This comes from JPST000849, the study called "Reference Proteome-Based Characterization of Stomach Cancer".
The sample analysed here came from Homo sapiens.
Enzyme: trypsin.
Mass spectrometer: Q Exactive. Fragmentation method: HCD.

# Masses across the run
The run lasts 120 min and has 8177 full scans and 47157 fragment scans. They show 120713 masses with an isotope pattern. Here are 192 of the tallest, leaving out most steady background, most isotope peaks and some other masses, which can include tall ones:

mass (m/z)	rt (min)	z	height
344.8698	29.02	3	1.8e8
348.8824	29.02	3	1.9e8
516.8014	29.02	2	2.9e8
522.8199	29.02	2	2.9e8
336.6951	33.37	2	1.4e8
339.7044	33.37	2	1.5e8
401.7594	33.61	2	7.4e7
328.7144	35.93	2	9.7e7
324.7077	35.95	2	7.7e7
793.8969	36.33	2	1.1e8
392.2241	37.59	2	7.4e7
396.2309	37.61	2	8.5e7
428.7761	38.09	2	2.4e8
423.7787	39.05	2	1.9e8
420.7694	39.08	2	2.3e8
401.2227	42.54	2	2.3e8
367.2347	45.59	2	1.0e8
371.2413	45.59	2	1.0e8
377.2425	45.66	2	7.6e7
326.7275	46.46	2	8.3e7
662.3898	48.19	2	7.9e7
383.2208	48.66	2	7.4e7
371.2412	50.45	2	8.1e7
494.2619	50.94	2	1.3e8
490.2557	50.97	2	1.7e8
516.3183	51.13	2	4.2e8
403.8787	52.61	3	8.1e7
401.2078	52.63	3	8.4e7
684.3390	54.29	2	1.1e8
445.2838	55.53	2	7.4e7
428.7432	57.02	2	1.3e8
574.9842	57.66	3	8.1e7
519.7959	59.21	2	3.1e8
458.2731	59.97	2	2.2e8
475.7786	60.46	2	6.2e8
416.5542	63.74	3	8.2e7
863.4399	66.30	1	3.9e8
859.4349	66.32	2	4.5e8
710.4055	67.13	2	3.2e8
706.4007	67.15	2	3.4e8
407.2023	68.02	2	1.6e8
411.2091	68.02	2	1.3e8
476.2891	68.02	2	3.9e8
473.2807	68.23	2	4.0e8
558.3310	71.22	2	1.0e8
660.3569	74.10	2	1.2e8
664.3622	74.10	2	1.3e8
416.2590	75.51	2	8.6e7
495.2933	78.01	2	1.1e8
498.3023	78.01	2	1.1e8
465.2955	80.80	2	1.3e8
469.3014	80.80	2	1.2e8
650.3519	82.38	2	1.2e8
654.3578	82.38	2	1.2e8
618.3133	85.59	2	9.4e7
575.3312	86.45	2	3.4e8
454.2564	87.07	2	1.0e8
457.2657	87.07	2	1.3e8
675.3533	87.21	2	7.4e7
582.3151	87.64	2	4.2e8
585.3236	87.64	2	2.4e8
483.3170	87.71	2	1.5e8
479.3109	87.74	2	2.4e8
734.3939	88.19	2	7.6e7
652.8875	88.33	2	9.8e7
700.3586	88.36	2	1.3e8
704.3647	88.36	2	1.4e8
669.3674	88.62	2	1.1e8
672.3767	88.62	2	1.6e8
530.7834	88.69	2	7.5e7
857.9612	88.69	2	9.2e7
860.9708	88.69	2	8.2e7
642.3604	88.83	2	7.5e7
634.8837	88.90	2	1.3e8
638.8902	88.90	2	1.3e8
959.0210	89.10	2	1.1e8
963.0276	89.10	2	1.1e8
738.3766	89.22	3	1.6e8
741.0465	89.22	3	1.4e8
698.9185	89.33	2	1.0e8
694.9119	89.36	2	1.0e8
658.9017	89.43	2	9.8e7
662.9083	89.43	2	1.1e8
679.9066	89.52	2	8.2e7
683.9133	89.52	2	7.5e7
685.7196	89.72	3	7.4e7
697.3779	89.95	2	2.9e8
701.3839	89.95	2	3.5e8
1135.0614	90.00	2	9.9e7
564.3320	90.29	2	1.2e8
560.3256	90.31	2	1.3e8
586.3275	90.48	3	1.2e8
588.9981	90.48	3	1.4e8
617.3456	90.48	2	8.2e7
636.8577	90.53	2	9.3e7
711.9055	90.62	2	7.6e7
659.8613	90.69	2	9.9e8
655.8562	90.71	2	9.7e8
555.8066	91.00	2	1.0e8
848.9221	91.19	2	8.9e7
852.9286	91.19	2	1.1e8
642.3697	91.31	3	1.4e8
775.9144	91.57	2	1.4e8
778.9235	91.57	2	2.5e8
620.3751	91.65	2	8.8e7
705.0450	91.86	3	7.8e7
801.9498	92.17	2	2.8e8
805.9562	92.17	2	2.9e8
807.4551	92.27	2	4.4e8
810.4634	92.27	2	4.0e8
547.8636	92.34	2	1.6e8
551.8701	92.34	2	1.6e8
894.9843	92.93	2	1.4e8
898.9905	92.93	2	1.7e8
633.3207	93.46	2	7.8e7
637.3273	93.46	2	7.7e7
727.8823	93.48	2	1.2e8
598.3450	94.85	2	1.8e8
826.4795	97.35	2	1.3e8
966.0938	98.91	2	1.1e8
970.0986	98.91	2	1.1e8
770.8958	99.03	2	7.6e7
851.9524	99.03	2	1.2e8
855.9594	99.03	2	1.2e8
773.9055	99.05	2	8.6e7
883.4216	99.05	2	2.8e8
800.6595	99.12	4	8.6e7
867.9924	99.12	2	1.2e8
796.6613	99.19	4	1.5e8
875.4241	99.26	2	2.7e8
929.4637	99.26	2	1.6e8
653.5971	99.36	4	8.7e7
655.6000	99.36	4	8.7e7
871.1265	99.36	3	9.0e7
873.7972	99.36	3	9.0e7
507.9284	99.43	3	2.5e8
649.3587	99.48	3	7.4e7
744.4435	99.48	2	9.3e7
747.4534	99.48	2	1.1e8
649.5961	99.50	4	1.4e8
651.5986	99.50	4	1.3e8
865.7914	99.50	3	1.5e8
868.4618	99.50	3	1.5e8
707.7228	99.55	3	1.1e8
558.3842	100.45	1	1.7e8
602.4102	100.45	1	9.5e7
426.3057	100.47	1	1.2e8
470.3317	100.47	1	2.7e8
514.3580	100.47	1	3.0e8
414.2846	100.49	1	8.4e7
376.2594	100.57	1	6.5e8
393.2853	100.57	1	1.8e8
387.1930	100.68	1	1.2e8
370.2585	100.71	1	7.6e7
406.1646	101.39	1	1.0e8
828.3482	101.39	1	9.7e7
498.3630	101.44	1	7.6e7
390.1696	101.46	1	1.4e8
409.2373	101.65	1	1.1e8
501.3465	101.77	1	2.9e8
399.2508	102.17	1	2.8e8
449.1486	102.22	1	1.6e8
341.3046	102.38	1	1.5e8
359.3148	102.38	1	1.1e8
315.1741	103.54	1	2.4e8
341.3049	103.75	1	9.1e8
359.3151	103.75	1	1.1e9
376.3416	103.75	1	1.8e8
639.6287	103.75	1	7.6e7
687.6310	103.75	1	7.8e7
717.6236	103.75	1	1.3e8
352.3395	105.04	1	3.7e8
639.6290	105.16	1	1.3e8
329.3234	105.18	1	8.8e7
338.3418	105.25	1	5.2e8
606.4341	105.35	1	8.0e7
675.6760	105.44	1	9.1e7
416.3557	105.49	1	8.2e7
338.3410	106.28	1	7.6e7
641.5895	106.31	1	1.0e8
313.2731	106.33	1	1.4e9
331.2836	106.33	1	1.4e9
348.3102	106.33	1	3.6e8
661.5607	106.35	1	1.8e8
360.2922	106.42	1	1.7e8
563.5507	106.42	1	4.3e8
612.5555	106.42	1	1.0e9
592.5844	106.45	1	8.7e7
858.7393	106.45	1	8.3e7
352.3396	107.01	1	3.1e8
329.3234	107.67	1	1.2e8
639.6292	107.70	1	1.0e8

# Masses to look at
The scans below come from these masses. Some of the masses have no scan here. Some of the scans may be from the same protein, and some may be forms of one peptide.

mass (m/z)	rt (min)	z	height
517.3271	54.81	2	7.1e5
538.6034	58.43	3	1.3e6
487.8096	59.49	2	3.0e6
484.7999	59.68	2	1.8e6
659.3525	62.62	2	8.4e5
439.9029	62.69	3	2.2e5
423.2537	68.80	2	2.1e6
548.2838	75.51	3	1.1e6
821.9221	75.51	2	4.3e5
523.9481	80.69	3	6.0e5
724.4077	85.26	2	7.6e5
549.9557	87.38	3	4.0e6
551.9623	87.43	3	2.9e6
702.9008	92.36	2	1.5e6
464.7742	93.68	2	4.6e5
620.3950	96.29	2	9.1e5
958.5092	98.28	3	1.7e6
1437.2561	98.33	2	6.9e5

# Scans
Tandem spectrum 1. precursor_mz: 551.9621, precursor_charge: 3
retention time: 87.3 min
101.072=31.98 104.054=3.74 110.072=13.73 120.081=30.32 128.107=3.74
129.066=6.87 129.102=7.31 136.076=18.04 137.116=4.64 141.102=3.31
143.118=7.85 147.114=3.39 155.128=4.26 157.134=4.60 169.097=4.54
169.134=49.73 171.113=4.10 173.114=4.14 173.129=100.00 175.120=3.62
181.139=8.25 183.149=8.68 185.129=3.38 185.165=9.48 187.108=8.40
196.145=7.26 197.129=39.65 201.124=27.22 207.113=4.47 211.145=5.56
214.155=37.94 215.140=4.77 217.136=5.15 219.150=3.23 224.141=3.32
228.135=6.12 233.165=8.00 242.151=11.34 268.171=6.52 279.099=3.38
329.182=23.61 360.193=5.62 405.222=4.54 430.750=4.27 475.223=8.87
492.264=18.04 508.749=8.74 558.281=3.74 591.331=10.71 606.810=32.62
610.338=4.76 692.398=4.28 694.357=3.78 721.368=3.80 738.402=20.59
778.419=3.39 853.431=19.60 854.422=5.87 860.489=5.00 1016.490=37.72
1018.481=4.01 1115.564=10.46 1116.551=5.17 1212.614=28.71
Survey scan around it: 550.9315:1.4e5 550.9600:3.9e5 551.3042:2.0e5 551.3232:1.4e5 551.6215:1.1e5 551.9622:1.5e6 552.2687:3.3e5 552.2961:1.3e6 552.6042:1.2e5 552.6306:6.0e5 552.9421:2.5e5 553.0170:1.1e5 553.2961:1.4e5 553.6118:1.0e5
Call: TVQIPVYDFVSHSR(+6)
Match confidence: 99%
Assignments: 101.07 = immonium Q, 110.07 = immonium H, 120.08 = immonium F, 136.08 = immonium Y, 169.10 = internal VS-H2O, 169.13 = internal PV-CO, 173.13 = a2, 181.14 = y1, 183.15 = internal IP-CO, 187.11 = internal VS, 197.13 = internal PV, 201.12 = b2, 211.15 = internal IP, 214.16 = internal QI-CO, 228.14 = internal VQ, 242.15 = internal QI, 268.17 = y2, 279.10 = internal YD, 329.18 = b3, 360.19 = internal PVY, 475.22 = internal PVYD, 492.26 = y4, 508.75 = y8++, 558.28 = y9++, 591.33 = y5, 606.81 = y10++, 721.37 = y6-NH3, 738.40 = y6, 853.43 = y7, 1016.49 = y8, 1115.56 = y9, 1212.61 = y10

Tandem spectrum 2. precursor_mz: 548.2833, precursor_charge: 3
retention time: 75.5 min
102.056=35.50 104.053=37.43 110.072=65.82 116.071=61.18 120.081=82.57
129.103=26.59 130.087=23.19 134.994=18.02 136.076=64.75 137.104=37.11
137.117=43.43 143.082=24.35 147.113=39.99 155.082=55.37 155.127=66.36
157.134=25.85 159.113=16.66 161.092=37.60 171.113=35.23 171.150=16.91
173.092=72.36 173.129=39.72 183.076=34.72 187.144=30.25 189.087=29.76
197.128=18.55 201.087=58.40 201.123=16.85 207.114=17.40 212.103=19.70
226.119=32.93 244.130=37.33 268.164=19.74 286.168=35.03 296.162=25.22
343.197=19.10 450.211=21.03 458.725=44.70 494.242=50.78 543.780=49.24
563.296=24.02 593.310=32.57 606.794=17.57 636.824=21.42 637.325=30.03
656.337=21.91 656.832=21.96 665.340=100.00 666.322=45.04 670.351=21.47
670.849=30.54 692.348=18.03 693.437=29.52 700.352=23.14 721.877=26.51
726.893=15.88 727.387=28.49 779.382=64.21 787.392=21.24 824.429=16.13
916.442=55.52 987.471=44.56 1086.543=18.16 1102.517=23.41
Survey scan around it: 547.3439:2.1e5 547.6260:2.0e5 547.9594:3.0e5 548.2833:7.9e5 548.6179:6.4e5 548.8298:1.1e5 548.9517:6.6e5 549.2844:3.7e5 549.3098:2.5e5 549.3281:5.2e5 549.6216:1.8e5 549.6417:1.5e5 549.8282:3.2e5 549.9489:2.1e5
Call: EALGSVVAHSTFSAMK(+8)
Match confidence: 99%
Assignments: 102.06 = a1, 104.05 = immonium M, 110.07 = immonium H, 120.08 = immonium F, 137.12 = y1-H2O, 155.13 = y1, 161.09 = internal ST-CO, 171.11 = internal LG, 173.09 = a2, 183.08 = b2-H2O, 189.09 = internal ST, 201.09 = b2, 226.12 = internal GSV-H2O, 244.13 = internal GSV, 286.17 = y2, 296.16 = y5++, 343.20 = internal GSVV, 450.21 = y8-NH3++, 458.73 = y8++, 494.24 = y9++, 543.78 = y10++, 593.31 = y11++, 636.82 = y12++, 637.33 = y12++ M+1, 656.34 = y13-H2O++, 656.83 = y13-NH3++, 665.34 = y13++, 692.35 = y6, 721.88 = y14++, 727.39 = b8, 779.38 = y7, 916.44 = y8, 987.47 = y9, 1086.54 = y10

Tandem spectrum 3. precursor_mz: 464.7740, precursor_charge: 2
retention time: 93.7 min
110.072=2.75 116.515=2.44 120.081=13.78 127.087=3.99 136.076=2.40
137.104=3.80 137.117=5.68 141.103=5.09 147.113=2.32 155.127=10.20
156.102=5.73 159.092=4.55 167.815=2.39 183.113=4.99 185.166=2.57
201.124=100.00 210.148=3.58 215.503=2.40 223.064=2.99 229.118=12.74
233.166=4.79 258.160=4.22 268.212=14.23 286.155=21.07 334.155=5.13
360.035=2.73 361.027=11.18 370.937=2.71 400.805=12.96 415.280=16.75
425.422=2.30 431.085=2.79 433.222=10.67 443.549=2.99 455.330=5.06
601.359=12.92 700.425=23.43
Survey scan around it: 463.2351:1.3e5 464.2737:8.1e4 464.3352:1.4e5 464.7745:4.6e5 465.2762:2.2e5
Call: DIVWFLK(+8)
Match confidence: 99%
Assignments: 120.08 = immonium F, 137.12 = y1-H2O, 155.13 = y1, 159.09 = immonium W, 201.12 = a2, 229.12 = b2, 258.16 = internal VW-CO, 268.21 = y2, 286.16 = internal VW, 334.16 = internal WF, 415.28 = y3, 433.22 = internal VWF, 601.36 = y4, 700.43 = y5

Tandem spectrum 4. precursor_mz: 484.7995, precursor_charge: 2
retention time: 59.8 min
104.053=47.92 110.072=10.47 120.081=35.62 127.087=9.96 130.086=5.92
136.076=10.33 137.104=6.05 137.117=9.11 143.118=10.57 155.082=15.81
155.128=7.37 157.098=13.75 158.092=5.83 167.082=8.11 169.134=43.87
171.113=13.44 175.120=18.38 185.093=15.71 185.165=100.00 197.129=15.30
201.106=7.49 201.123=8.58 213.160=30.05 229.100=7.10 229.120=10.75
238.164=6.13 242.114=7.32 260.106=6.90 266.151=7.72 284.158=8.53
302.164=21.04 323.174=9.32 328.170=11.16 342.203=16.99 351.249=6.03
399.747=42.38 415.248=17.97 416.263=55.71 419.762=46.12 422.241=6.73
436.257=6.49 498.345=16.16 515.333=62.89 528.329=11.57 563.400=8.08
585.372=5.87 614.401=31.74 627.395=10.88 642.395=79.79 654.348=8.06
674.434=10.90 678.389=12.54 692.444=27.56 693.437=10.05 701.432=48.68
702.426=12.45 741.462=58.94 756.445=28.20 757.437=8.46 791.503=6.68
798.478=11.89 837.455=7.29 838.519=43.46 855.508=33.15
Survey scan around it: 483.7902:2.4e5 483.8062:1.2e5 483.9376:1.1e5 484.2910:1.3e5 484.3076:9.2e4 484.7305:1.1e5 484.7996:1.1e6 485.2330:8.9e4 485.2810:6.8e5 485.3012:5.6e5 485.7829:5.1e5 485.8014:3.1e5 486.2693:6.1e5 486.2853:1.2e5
Call: LGPSVVGLAR
Match confidence: 99%
Assignments: 143.12 = a2, 158.09 = y1-NH3, 171.11 = b2, 175.12 = y1, 242.11 = internal GPS, 399.75 = y8++, 416.26 = y4, 436.26 = b5-H2O, 515.33 = y5, 614.40 = y6, 701.43 = y7, 855.51 = y9
Probable co-eluting peptide: MPVGSPLLR, charge 2, m/z 485.28; its peaks: 229.10 = b2, 328.17 = b3, 498.35 = y4, 585.37 = y5, 642.40 = y6, 741.46 = y7, 838.52 = y8

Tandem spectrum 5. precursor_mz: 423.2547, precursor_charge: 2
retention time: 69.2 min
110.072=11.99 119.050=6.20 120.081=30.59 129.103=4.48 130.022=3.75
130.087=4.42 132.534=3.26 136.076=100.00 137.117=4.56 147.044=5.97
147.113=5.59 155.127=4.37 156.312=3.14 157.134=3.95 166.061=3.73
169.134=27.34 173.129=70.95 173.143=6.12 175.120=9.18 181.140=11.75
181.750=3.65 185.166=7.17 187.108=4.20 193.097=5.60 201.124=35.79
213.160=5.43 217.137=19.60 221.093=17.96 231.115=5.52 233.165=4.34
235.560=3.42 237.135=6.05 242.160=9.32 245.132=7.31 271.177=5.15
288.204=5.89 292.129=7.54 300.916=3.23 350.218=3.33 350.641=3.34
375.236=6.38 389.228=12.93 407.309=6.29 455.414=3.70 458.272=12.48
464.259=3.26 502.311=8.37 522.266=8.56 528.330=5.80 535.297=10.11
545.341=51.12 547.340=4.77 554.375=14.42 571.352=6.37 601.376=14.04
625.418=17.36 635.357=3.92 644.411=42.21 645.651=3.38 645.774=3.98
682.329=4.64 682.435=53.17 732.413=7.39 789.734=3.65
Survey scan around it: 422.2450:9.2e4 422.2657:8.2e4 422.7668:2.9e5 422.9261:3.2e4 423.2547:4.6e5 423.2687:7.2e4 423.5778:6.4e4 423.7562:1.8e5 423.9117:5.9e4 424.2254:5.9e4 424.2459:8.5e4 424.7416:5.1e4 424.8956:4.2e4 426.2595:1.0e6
Call: YGAFLLR(+6)
Match confidence: 98%
Assignments: 120.08 = immonium F, 136.08 = immonium Y, 181.14 = y1, 193.10 = a2, 221.09 = b2, 292.13 = b3, 407.31 = y3, 554.38 = y4, 625.42 = y5, 682.44 = y6

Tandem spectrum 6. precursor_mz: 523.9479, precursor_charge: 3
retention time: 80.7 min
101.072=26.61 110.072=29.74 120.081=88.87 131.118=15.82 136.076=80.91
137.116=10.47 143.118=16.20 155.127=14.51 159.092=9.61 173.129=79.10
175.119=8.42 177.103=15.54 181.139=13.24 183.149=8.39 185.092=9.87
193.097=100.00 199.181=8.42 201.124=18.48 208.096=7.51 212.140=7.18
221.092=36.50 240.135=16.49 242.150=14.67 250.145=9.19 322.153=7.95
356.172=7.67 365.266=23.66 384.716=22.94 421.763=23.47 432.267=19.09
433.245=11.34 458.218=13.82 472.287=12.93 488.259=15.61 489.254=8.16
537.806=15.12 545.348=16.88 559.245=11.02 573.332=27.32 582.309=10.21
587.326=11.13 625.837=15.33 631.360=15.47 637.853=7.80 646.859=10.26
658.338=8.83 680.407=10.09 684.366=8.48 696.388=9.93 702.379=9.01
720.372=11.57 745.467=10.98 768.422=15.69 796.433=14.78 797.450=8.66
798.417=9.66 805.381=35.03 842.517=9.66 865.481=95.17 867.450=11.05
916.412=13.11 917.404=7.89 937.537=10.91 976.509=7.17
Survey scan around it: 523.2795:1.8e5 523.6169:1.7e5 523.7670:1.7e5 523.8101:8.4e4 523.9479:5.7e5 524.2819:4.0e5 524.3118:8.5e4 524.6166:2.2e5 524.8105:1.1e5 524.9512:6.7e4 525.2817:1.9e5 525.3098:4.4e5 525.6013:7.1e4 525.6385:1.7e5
Call: GYVGSIQPHGVFFR(+6)
Match confidence: 85%
Also possible: other, 15%
Assignments: 101.07 = immonium Q, 110.07 = immonium H, 120.08 = immonium F, 136.08 = immonium Y, 173.13 = internal SI-CO, 181.14 = y1, 193.10 = a2, 201.12 = internal SI, 221.09 = b2, 242.15 = internal IQ, 384.72 = y6++, 433.25 = y7++, 625.84 = y11++, 631.36 = y5, 768.42 = y6, 865.48 = y7, 976.51 = y8-NH3

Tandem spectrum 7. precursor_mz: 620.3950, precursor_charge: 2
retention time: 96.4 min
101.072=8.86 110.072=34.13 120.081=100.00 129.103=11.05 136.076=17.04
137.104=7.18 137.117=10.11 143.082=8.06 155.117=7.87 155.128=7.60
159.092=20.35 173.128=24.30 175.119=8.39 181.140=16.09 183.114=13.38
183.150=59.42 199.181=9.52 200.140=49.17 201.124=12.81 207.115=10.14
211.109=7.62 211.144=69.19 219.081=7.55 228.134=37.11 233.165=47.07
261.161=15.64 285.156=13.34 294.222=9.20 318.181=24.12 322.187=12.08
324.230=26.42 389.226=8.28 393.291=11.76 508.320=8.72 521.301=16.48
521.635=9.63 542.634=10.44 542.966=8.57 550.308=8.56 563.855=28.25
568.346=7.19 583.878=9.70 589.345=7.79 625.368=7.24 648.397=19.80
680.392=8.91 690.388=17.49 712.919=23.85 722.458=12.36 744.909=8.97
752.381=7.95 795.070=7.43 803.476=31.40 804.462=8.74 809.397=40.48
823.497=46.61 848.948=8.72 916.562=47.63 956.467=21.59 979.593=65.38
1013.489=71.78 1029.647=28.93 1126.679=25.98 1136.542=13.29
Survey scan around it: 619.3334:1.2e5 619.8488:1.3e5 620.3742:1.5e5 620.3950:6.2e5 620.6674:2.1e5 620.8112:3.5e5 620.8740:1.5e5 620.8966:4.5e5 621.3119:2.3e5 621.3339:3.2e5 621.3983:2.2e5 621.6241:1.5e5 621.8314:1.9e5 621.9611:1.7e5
Call: IPLLLTSLSFK(+8)
Match confidence: 99%
Assignments: 120.08 = immonium F, 137.12 = y1-H2O, 155.13 = y1, 183.15 = a2, 211.14 = b2, 324.23 = b3, 389.23 = y3, 563.86 = y10++, 589.35 = y5, 690.39 = y6, 803.48 = y7, 916.56 = y8, 1029.65 = y9, 1126.68 = y10

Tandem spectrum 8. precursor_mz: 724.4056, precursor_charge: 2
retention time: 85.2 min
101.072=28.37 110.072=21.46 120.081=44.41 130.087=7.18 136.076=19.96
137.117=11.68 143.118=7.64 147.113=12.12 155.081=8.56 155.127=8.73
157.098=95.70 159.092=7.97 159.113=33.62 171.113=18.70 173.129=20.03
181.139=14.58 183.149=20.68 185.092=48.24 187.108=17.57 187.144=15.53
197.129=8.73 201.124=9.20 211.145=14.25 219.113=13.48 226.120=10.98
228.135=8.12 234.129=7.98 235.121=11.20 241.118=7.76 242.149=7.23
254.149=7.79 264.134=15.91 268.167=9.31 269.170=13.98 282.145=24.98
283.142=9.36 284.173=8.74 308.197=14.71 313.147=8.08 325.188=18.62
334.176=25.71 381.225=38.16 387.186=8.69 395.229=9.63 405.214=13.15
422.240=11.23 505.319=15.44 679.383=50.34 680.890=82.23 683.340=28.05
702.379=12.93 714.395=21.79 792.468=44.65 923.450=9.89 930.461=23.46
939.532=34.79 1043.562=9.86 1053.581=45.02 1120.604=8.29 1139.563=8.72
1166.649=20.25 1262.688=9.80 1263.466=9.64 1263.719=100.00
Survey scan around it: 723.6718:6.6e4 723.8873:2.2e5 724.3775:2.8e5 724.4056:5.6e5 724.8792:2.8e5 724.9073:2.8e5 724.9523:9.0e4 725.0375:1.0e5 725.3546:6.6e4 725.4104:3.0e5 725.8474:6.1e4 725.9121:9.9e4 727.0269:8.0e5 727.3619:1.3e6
Call: SPPLNFLSSPVQR(+6)
Match confidence: 99%
Assignments: 101.07 = immonium Q, 120.08 = immonium F, 157.10 = a2, 173.13 = internal LS-CO, 181.14 = y1, 183.15 = internal PL-CO, 185.09 = b2, 197.13 = internal PV, 201.12 = internal LS, 211.15 = internal PL, 228.14 = internal LN, 254.15 = a3, 264.13 = b3-H2O, 282.15 = b3, 308.20 = internal PPL, 325.19 = internal PLN, 395.23 = b4, 422.24 = internal PPLN, 505.32 = y4, 679.38 = y6, 680.89 = y12++, 792.47 = y7, 939.53 = y8, 1053.58 = y9, 1263.72 = y11

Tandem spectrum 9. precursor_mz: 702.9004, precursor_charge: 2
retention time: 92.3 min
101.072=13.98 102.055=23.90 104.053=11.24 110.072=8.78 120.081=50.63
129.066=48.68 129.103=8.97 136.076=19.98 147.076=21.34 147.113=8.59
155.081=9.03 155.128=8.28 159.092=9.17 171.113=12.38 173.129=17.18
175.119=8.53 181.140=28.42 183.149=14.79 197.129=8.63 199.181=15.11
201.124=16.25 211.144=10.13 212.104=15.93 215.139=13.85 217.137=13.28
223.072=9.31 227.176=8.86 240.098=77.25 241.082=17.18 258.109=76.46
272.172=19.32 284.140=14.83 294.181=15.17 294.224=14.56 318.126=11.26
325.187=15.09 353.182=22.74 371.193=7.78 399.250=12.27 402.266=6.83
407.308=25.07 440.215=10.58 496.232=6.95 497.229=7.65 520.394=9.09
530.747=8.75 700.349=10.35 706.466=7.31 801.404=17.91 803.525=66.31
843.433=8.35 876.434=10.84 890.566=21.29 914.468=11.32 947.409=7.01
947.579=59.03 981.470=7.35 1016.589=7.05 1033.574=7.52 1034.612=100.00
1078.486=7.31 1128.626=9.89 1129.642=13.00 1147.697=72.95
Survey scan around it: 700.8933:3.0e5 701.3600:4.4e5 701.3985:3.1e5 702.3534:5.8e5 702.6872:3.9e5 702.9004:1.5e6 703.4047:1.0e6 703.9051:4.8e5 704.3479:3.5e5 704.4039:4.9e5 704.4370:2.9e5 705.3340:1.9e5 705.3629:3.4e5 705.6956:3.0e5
Call: EQLSGSPWILLR(+6)
Match confidence: 99%
Assignments: 101.07 = immonium Q, 102.06 = a1, 159.09 = immonium W, 173.13 = internal LS-CO, 181.14 = y1, 199.18 = internal IL-CO, 201.12 = internal LS, 227.18 = internal IL, 240.10 = b2-H2O, 241.08 = b2-NH3, 258.11 = b2, 284.14 = internal PW, 294.22 = y2, 353.18 = b3-H2O, 371.19 = b3, 402.27 = y6++, 407.31 = y3, 440.22 = b4-H2O, 520.39 = y4, 706.47 = y5, 803.53 = y6, 890.57 = y7, 947.58 = y8, 981.47 = b9-NH3, 1034.61 = y9, 1147.70 = y10

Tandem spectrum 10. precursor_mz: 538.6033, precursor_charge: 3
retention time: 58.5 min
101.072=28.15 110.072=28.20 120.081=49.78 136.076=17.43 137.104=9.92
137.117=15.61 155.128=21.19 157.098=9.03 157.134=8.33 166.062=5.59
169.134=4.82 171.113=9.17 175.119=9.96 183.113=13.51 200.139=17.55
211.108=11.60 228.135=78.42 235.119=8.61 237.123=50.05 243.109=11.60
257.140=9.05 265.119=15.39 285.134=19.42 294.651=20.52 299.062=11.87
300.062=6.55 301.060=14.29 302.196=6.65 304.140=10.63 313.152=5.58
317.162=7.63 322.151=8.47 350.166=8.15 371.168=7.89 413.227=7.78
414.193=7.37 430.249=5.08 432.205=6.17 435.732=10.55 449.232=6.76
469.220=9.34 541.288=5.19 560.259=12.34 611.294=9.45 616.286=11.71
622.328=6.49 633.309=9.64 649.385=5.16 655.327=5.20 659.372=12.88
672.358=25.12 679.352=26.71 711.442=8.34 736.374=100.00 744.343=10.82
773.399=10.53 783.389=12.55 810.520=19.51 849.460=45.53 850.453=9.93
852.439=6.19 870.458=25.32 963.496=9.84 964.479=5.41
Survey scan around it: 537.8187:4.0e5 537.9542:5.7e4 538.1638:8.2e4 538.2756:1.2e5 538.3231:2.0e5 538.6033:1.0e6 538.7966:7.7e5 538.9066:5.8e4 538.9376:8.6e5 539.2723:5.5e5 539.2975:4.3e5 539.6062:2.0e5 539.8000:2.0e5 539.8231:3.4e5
Call: SPHFFQPTNQQFK(+8)
Match confidence: 99%
Assignments: 101.07 = immonium Q, 110.07 = immonium H, 120.08 = immonium F, 137.12 = y1-H2O, 155.13 = y1, 157.10 = a2, 302.20 = y2, 304.14 = b3-H2O, 313.15 = internal PTN, 322.15 = b3, 371.17 = internal NQQ, 413.23 = y3-NH3, 430.25 = y3, 432.21 = internal HFF, 435.73 = y7++, 469.22 = b4, 541.29 = y4-NH3, 560.26 = internal HFFQ, 616.29 = b5, 655.33 = y5-NH3, 672.36 = y5, 744.34 = b6, 773.40 = y6, 852.44 = y7-H2O, 870.46 = y7

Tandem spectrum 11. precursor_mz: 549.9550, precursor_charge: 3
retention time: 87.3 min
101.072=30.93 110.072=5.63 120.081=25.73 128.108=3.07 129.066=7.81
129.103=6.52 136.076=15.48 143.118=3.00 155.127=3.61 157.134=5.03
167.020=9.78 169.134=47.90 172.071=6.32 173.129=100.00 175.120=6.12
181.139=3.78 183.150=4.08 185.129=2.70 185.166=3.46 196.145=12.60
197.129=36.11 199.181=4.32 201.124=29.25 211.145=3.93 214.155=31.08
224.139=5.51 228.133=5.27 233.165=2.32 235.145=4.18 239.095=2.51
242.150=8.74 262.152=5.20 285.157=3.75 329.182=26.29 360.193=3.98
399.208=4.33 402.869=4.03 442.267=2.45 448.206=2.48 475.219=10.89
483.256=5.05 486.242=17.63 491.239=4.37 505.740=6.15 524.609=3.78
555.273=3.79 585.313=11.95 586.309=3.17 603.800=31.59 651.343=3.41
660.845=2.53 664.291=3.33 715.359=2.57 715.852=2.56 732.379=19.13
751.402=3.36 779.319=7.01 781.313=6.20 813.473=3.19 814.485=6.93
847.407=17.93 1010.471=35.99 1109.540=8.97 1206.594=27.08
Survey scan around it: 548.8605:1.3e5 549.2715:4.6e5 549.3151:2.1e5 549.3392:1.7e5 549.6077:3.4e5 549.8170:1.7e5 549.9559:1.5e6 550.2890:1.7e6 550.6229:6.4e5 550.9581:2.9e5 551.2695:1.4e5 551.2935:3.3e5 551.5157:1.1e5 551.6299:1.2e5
Against scan 1, the neutral mass is about 6.02 Da lighter. The peaks in common include scan 1's b2 and b3. Moved by the same mass: that scan's y1 to 175.12, y2 to 262.15, y4 to 486.24, y5 to 585.31, y6 to 732.38.
Call: TVQIPVYDFVSHSR
Match confidence: 99%
Assignments: 101.07 = immonium Q, 110.07 = immonium H, 120.08 = immonium F, 136.08 = immonium Y, 169.13 = internal PV-CO, 173.13 = a2, 175.12 = y1, 183.15 = internal IP-CO, 197.13 = internal PV, 201.12 = b2, 211.15 = internal IP, 214.16 = internal QI-CO, 228.13 = internal VQ, 242.15 = internal QI, 262.15 = y2, 329.18 = b3, 360.19 = internal PVY, 399.21 = y3, 442.27 = b4, 475.22 = internal PVYD, 486.24 = y4, 505.74 = y8++, 555.27 = y9++, 585.31 = y5, 603.80 = y10++, 651.34 = y11-H2O++, 715.36 = y6-NH3, 715.85 = y12-NH3++, 732.38 = y6, 847.41 = y7, 1010.47 = y8, 1109.54 = y9, 1206.59 = y10

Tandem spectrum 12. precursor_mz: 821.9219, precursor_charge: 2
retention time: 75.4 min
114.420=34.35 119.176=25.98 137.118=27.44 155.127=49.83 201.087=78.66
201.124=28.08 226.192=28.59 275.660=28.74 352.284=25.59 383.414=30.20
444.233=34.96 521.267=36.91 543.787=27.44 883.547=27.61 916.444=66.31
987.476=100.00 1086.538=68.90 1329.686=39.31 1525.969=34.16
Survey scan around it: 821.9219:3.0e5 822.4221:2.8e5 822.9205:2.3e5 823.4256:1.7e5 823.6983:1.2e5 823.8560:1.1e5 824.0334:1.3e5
The same neutral mass as scan 2, in a different charge state and at about the same time. The peaks in common include scan 2's b2, y1, y8, y9, y10 and y10++.
Call: EALGSVVAHSTFSAMK(+8)
Match confidence: 90%
Assignments: 137.12 = y1-H2O, 155.13 = y1, 201.09 = b2, 444.23 = y4, 543.79 = y10++, 916.44 = y8, 987.48 = y9, 1086.54 = y10, 1329.69 = y13

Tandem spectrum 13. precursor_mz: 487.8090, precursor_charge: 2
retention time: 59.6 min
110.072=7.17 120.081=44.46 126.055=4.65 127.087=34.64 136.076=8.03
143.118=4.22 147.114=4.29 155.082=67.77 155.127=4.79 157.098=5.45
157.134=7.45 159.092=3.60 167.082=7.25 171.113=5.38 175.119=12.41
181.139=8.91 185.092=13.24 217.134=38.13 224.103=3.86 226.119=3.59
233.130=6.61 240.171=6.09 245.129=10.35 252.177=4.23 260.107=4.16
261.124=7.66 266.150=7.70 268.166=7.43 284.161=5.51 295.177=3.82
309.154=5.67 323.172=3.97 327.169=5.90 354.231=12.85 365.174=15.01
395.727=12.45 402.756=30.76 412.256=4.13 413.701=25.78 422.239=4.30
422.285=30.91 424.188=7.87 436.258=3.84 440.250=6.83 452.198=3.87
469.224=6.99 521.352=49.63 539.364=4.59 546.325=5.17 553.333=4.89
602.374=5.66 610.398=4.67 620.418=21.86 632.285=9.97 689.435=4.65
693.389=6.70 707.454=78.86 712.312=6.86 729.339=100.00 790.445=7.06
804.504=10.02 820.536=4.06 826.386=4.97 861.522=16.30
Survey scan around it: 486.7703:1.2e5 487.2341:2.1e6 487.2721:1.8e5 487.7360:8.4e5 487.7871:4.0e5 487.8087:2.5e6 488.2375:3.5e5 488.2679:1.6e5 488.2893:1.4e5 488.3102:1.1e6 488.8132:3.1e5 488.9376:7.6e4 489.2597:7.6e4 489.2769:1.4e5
Compared with scan 4, this peptide measures about 6.02 Da heavier. The peaks in common include that scan's b2. Shifted by that mass: that scan's y1 to 181.14, y4 to 422.29, y5 to 521.35, y6 to 620.42, y7 to 707.45.
Call: LGPSVVGLAR(+6)
Match confidence: 99%
Assignments: 143.12 = a2, 171.11 = b2, 181.14 = y1, 240.17 = a3, 252.18 = y2, 266.15 = internal PSV-H2O, 268.17 = b3, 284.16 = internal PSV, 354.23 = y7++, 402.76 = y8++, 422.29 = y4, 436.26 = b5-H2O, 440.25 = internal PSVVG, 521.35 = y5, 553.33 = b6, 620.42 = y6, 689.44 = y7-H2O, 707.45 = y7, 804.50 = y8, 861.52 = y9

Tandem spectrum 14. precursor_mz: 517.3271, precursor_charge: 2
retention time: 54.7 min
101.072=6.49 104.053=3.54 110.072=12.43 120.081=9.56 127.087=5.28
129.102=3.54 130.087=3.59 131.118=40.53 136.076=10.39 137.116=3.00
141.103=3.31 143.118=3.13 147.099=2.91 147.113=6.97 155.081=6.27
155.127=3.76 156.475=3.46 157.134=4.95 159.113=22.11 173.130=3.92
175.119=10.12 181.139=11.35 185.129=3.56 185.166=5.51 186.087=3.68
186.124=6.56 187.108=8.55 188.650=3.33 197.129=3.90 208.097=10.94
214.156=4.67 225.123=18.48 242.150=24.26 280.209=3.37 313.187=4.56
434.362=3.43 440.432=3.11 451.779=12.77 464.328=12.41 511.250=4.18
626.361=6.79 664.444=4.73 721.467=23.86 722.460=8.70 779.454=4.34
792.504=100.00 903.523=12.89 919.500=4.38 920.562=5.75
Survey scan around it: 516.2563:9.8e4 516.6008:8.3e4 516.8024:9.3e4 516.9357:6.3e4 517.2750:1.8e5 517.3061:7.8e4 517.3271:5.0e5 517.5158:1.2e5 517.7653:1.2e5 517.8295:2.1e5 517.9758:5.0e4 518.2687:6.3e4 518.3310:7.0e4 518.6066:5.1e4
Call: LQAGSIAIVR(+6)
Match confidence: 99%
Assignments: 101.07 = immonium Q, 157.13 = internal IA-CO, 181.14 = y1, 185.13 = internal IA, 214.16 = a2, 225.12 = b2-NH3, 242.15 = b2, 280.21 = y2, 313.19 = b3, 451.78 = y9-H2O++, 464.33 = y4, 664.44 = y6, 721.47 = y7, 792.50 = y8, 920.56 = y9

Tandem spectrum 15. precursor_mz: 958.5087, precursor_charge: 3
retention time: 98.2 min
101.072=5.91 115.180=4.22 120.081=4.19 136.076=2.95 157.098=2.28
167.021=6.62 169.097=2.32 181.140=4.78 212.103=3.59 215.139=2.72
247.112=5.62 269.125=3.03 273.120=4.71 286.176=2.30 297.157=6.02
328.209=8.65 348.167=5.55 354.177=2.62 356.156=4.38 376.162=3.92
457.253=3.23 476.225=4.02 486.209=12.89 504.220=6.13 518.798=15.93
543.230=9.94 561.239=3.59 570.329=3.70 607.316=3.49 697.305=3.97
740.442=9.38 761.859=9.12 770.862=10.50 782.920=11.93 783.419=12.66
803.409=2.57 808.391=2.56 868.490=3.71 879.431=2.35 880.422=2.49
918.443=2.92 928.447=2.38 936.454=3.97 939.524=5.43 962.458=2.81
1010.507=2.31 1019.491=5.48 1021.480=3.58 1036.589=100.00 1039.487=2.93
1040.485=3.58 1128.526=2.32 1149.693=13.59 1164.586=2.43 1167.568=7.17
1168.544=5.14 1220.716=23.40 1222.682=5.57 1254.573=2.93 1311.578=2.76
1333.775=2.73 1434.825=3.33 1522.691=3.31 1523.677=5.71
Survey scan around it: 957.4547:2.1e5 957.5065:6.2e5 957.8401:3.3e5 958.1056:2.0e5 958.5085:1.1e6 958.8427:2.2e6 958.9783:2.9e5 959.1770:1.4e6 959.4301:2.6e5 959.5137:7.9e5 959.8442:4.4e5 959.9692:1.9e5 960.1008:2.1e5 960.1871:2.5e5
Call: GGGGFGAGPGPGGLQSGQTIALPAQGLIEFR(+6)
Match confidence: 99%
Assignments: 101.07 = immonium Q, 120.08 = immonium F, 169.10 = internal PA, 181.14 = y1, 212.10 = internal GPG, 215.14 = internal TI, 269.13 = internal GPGG, 273.12 = internal QSG, 286.18 = internal TIA, 297.16 = internal PAQ, 328.21 = y2, 348.17 = a5, 354.18 = internal PAQG, 376.16 = b5, 457.25 = y3, 476.23 = a7, 486.21 = b7-H2O, 504.22 = b7, 518.80 = y9++, 543.23 = b8-H2O, 561.24 = b8, 570.33 = y4, 697.31 = b10-H2O, 740.44 = y6, 868.49 = y7, 939.52 = y8, 1021.48 = b14-H2O, 1036.59 = y9, 1039.49 = b14, 1040.49 = b14 M+1, 1149.69 = y10, 1167.57 = b15, 1220.72 = y11, 1254.57 = b16, 1333.78 = y12, 1434.83 = y13, 1522.69 = b19-H2O, 1523.68 = b19-NH3

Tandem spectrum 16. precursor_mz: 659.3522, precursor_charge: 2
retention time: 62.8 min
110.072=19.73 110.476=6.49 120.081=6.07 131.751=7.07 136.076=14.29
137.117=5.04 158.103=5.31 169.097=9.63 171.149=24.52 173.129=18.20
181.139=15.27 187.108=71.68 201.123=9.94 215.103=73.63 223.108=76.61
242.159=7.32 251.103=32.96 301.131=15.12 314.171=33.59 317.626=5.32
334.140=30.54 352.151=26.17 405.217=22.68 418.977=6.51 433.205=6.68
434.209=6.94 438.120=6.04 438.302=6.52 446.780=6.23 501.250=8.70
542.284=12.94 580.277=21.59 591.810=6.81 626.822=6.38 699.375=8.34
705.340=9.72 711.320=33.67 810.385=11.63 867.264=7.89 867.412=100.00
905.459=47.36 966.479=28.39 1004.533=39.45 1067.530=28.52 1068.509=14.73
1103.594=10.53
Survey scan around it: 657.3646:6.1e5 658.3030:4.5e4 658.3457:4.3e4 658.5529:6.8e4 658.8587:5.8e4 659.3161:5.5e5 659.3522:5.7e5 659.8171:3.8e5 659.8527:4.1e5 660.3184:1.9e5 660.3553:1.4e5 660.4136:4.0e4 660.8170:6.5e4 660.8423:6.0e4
Call: DVVVSLYHYSK(+8)
Match confidence: 99%
Assignments: 110.07 = immonium H, 136.08 = immonium Y, 137.12 = y1-H2O, 187.11 = a2, 215.10 = b2, 242.16 = y2, 314.17 = b3, 405.22 = y3, 542.28 = y4, 705.34 = y5, 905.46 = y7, 1004.53 = y8, 1103.59 = y9

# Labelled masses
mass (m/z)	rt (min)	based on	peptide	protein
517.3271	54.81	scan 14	LQAGSIAIVR(+6)	MLKL
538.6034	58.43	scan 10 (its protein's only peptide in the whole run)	SPHFFQPTNQQFK(+8)	THOC1 (rests on one peptide)
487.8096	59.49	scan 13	LGPSVVGLAR(+6)	PDCD11
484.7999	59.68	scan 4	LGPSVVGLAR	PDCD11
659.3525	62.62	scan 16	DVVVSLYHYSK(+8)	SULT2B1
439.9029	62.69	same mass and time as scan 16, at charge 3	DVVVSLYHYSK(+8)	SULT2B1
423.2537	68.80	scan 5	YGAFLLR(+6)	PDCD11
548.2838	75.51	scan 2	EALGSVVAHSTFSAMK(+8)	SULT2B1
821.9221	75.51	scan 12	EALGSVVAHSTFSAMK(+8)	SULT2B1
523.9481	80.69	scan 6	GYVGSIQPHGVFFR(+6)	PDCD11
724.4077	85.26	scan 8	SPPLNFLSSPVQR(+6)	XPO4
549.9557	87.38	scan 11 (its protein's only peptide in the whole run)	TVQIPVYDFVSHSR	UCK2 (rests on one peptide)
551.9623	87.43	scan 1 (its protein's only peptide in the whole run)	TVQIPVYDFVSHSR(+6)	UCK2 (rests on one peptide)
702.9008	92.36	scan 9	EQLSGSPWILLR(+6)	MLKL
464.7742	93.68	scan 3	DIVWFLK(+8)	XPO4
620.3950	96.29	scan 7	IPLLLTSLSFK(+8)	PDCD11
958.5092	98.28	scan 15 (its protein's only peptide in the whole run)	GGGGFGAGPGPGGLQSGQTIALPAQGLIEFR(+6)	PURB (rests on one peptide)
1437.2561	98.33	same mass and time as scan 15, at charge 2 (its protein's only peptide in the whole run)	GGGGFGAGPGPGGLQSGQTIALPAQGLIEFR(+6)	PURB (rests on one peptide)

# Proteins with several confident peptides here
- Scans 2, 12 and 16: 2 peptides of Sulfotransferase 2B1 (SULT2B1, O00204). These scans cover residues 151-161 and 235-250 of its 365 residues.
- Scans 3 and 8: 2 peptides of Exportin-4 (XPO4, Q9C0E2). These scans cover residues 637-643 and 737-749 of its 1151 residues.
- Scans 4, 5, 6, 7 and 13: 4 peptides of Protein RRP5 homolog (PDCD11, Q14690). These scans cover residues 1178-1188, 1329-1352 and 1731-1737 of its 1871 residues.
- Scans 9 and 14: 2 peptides of Mixed lineage kinase domain-like protein (MLKL, Q8NB16). These scans cover residues 199-210 and 235-244 of its 471 residues.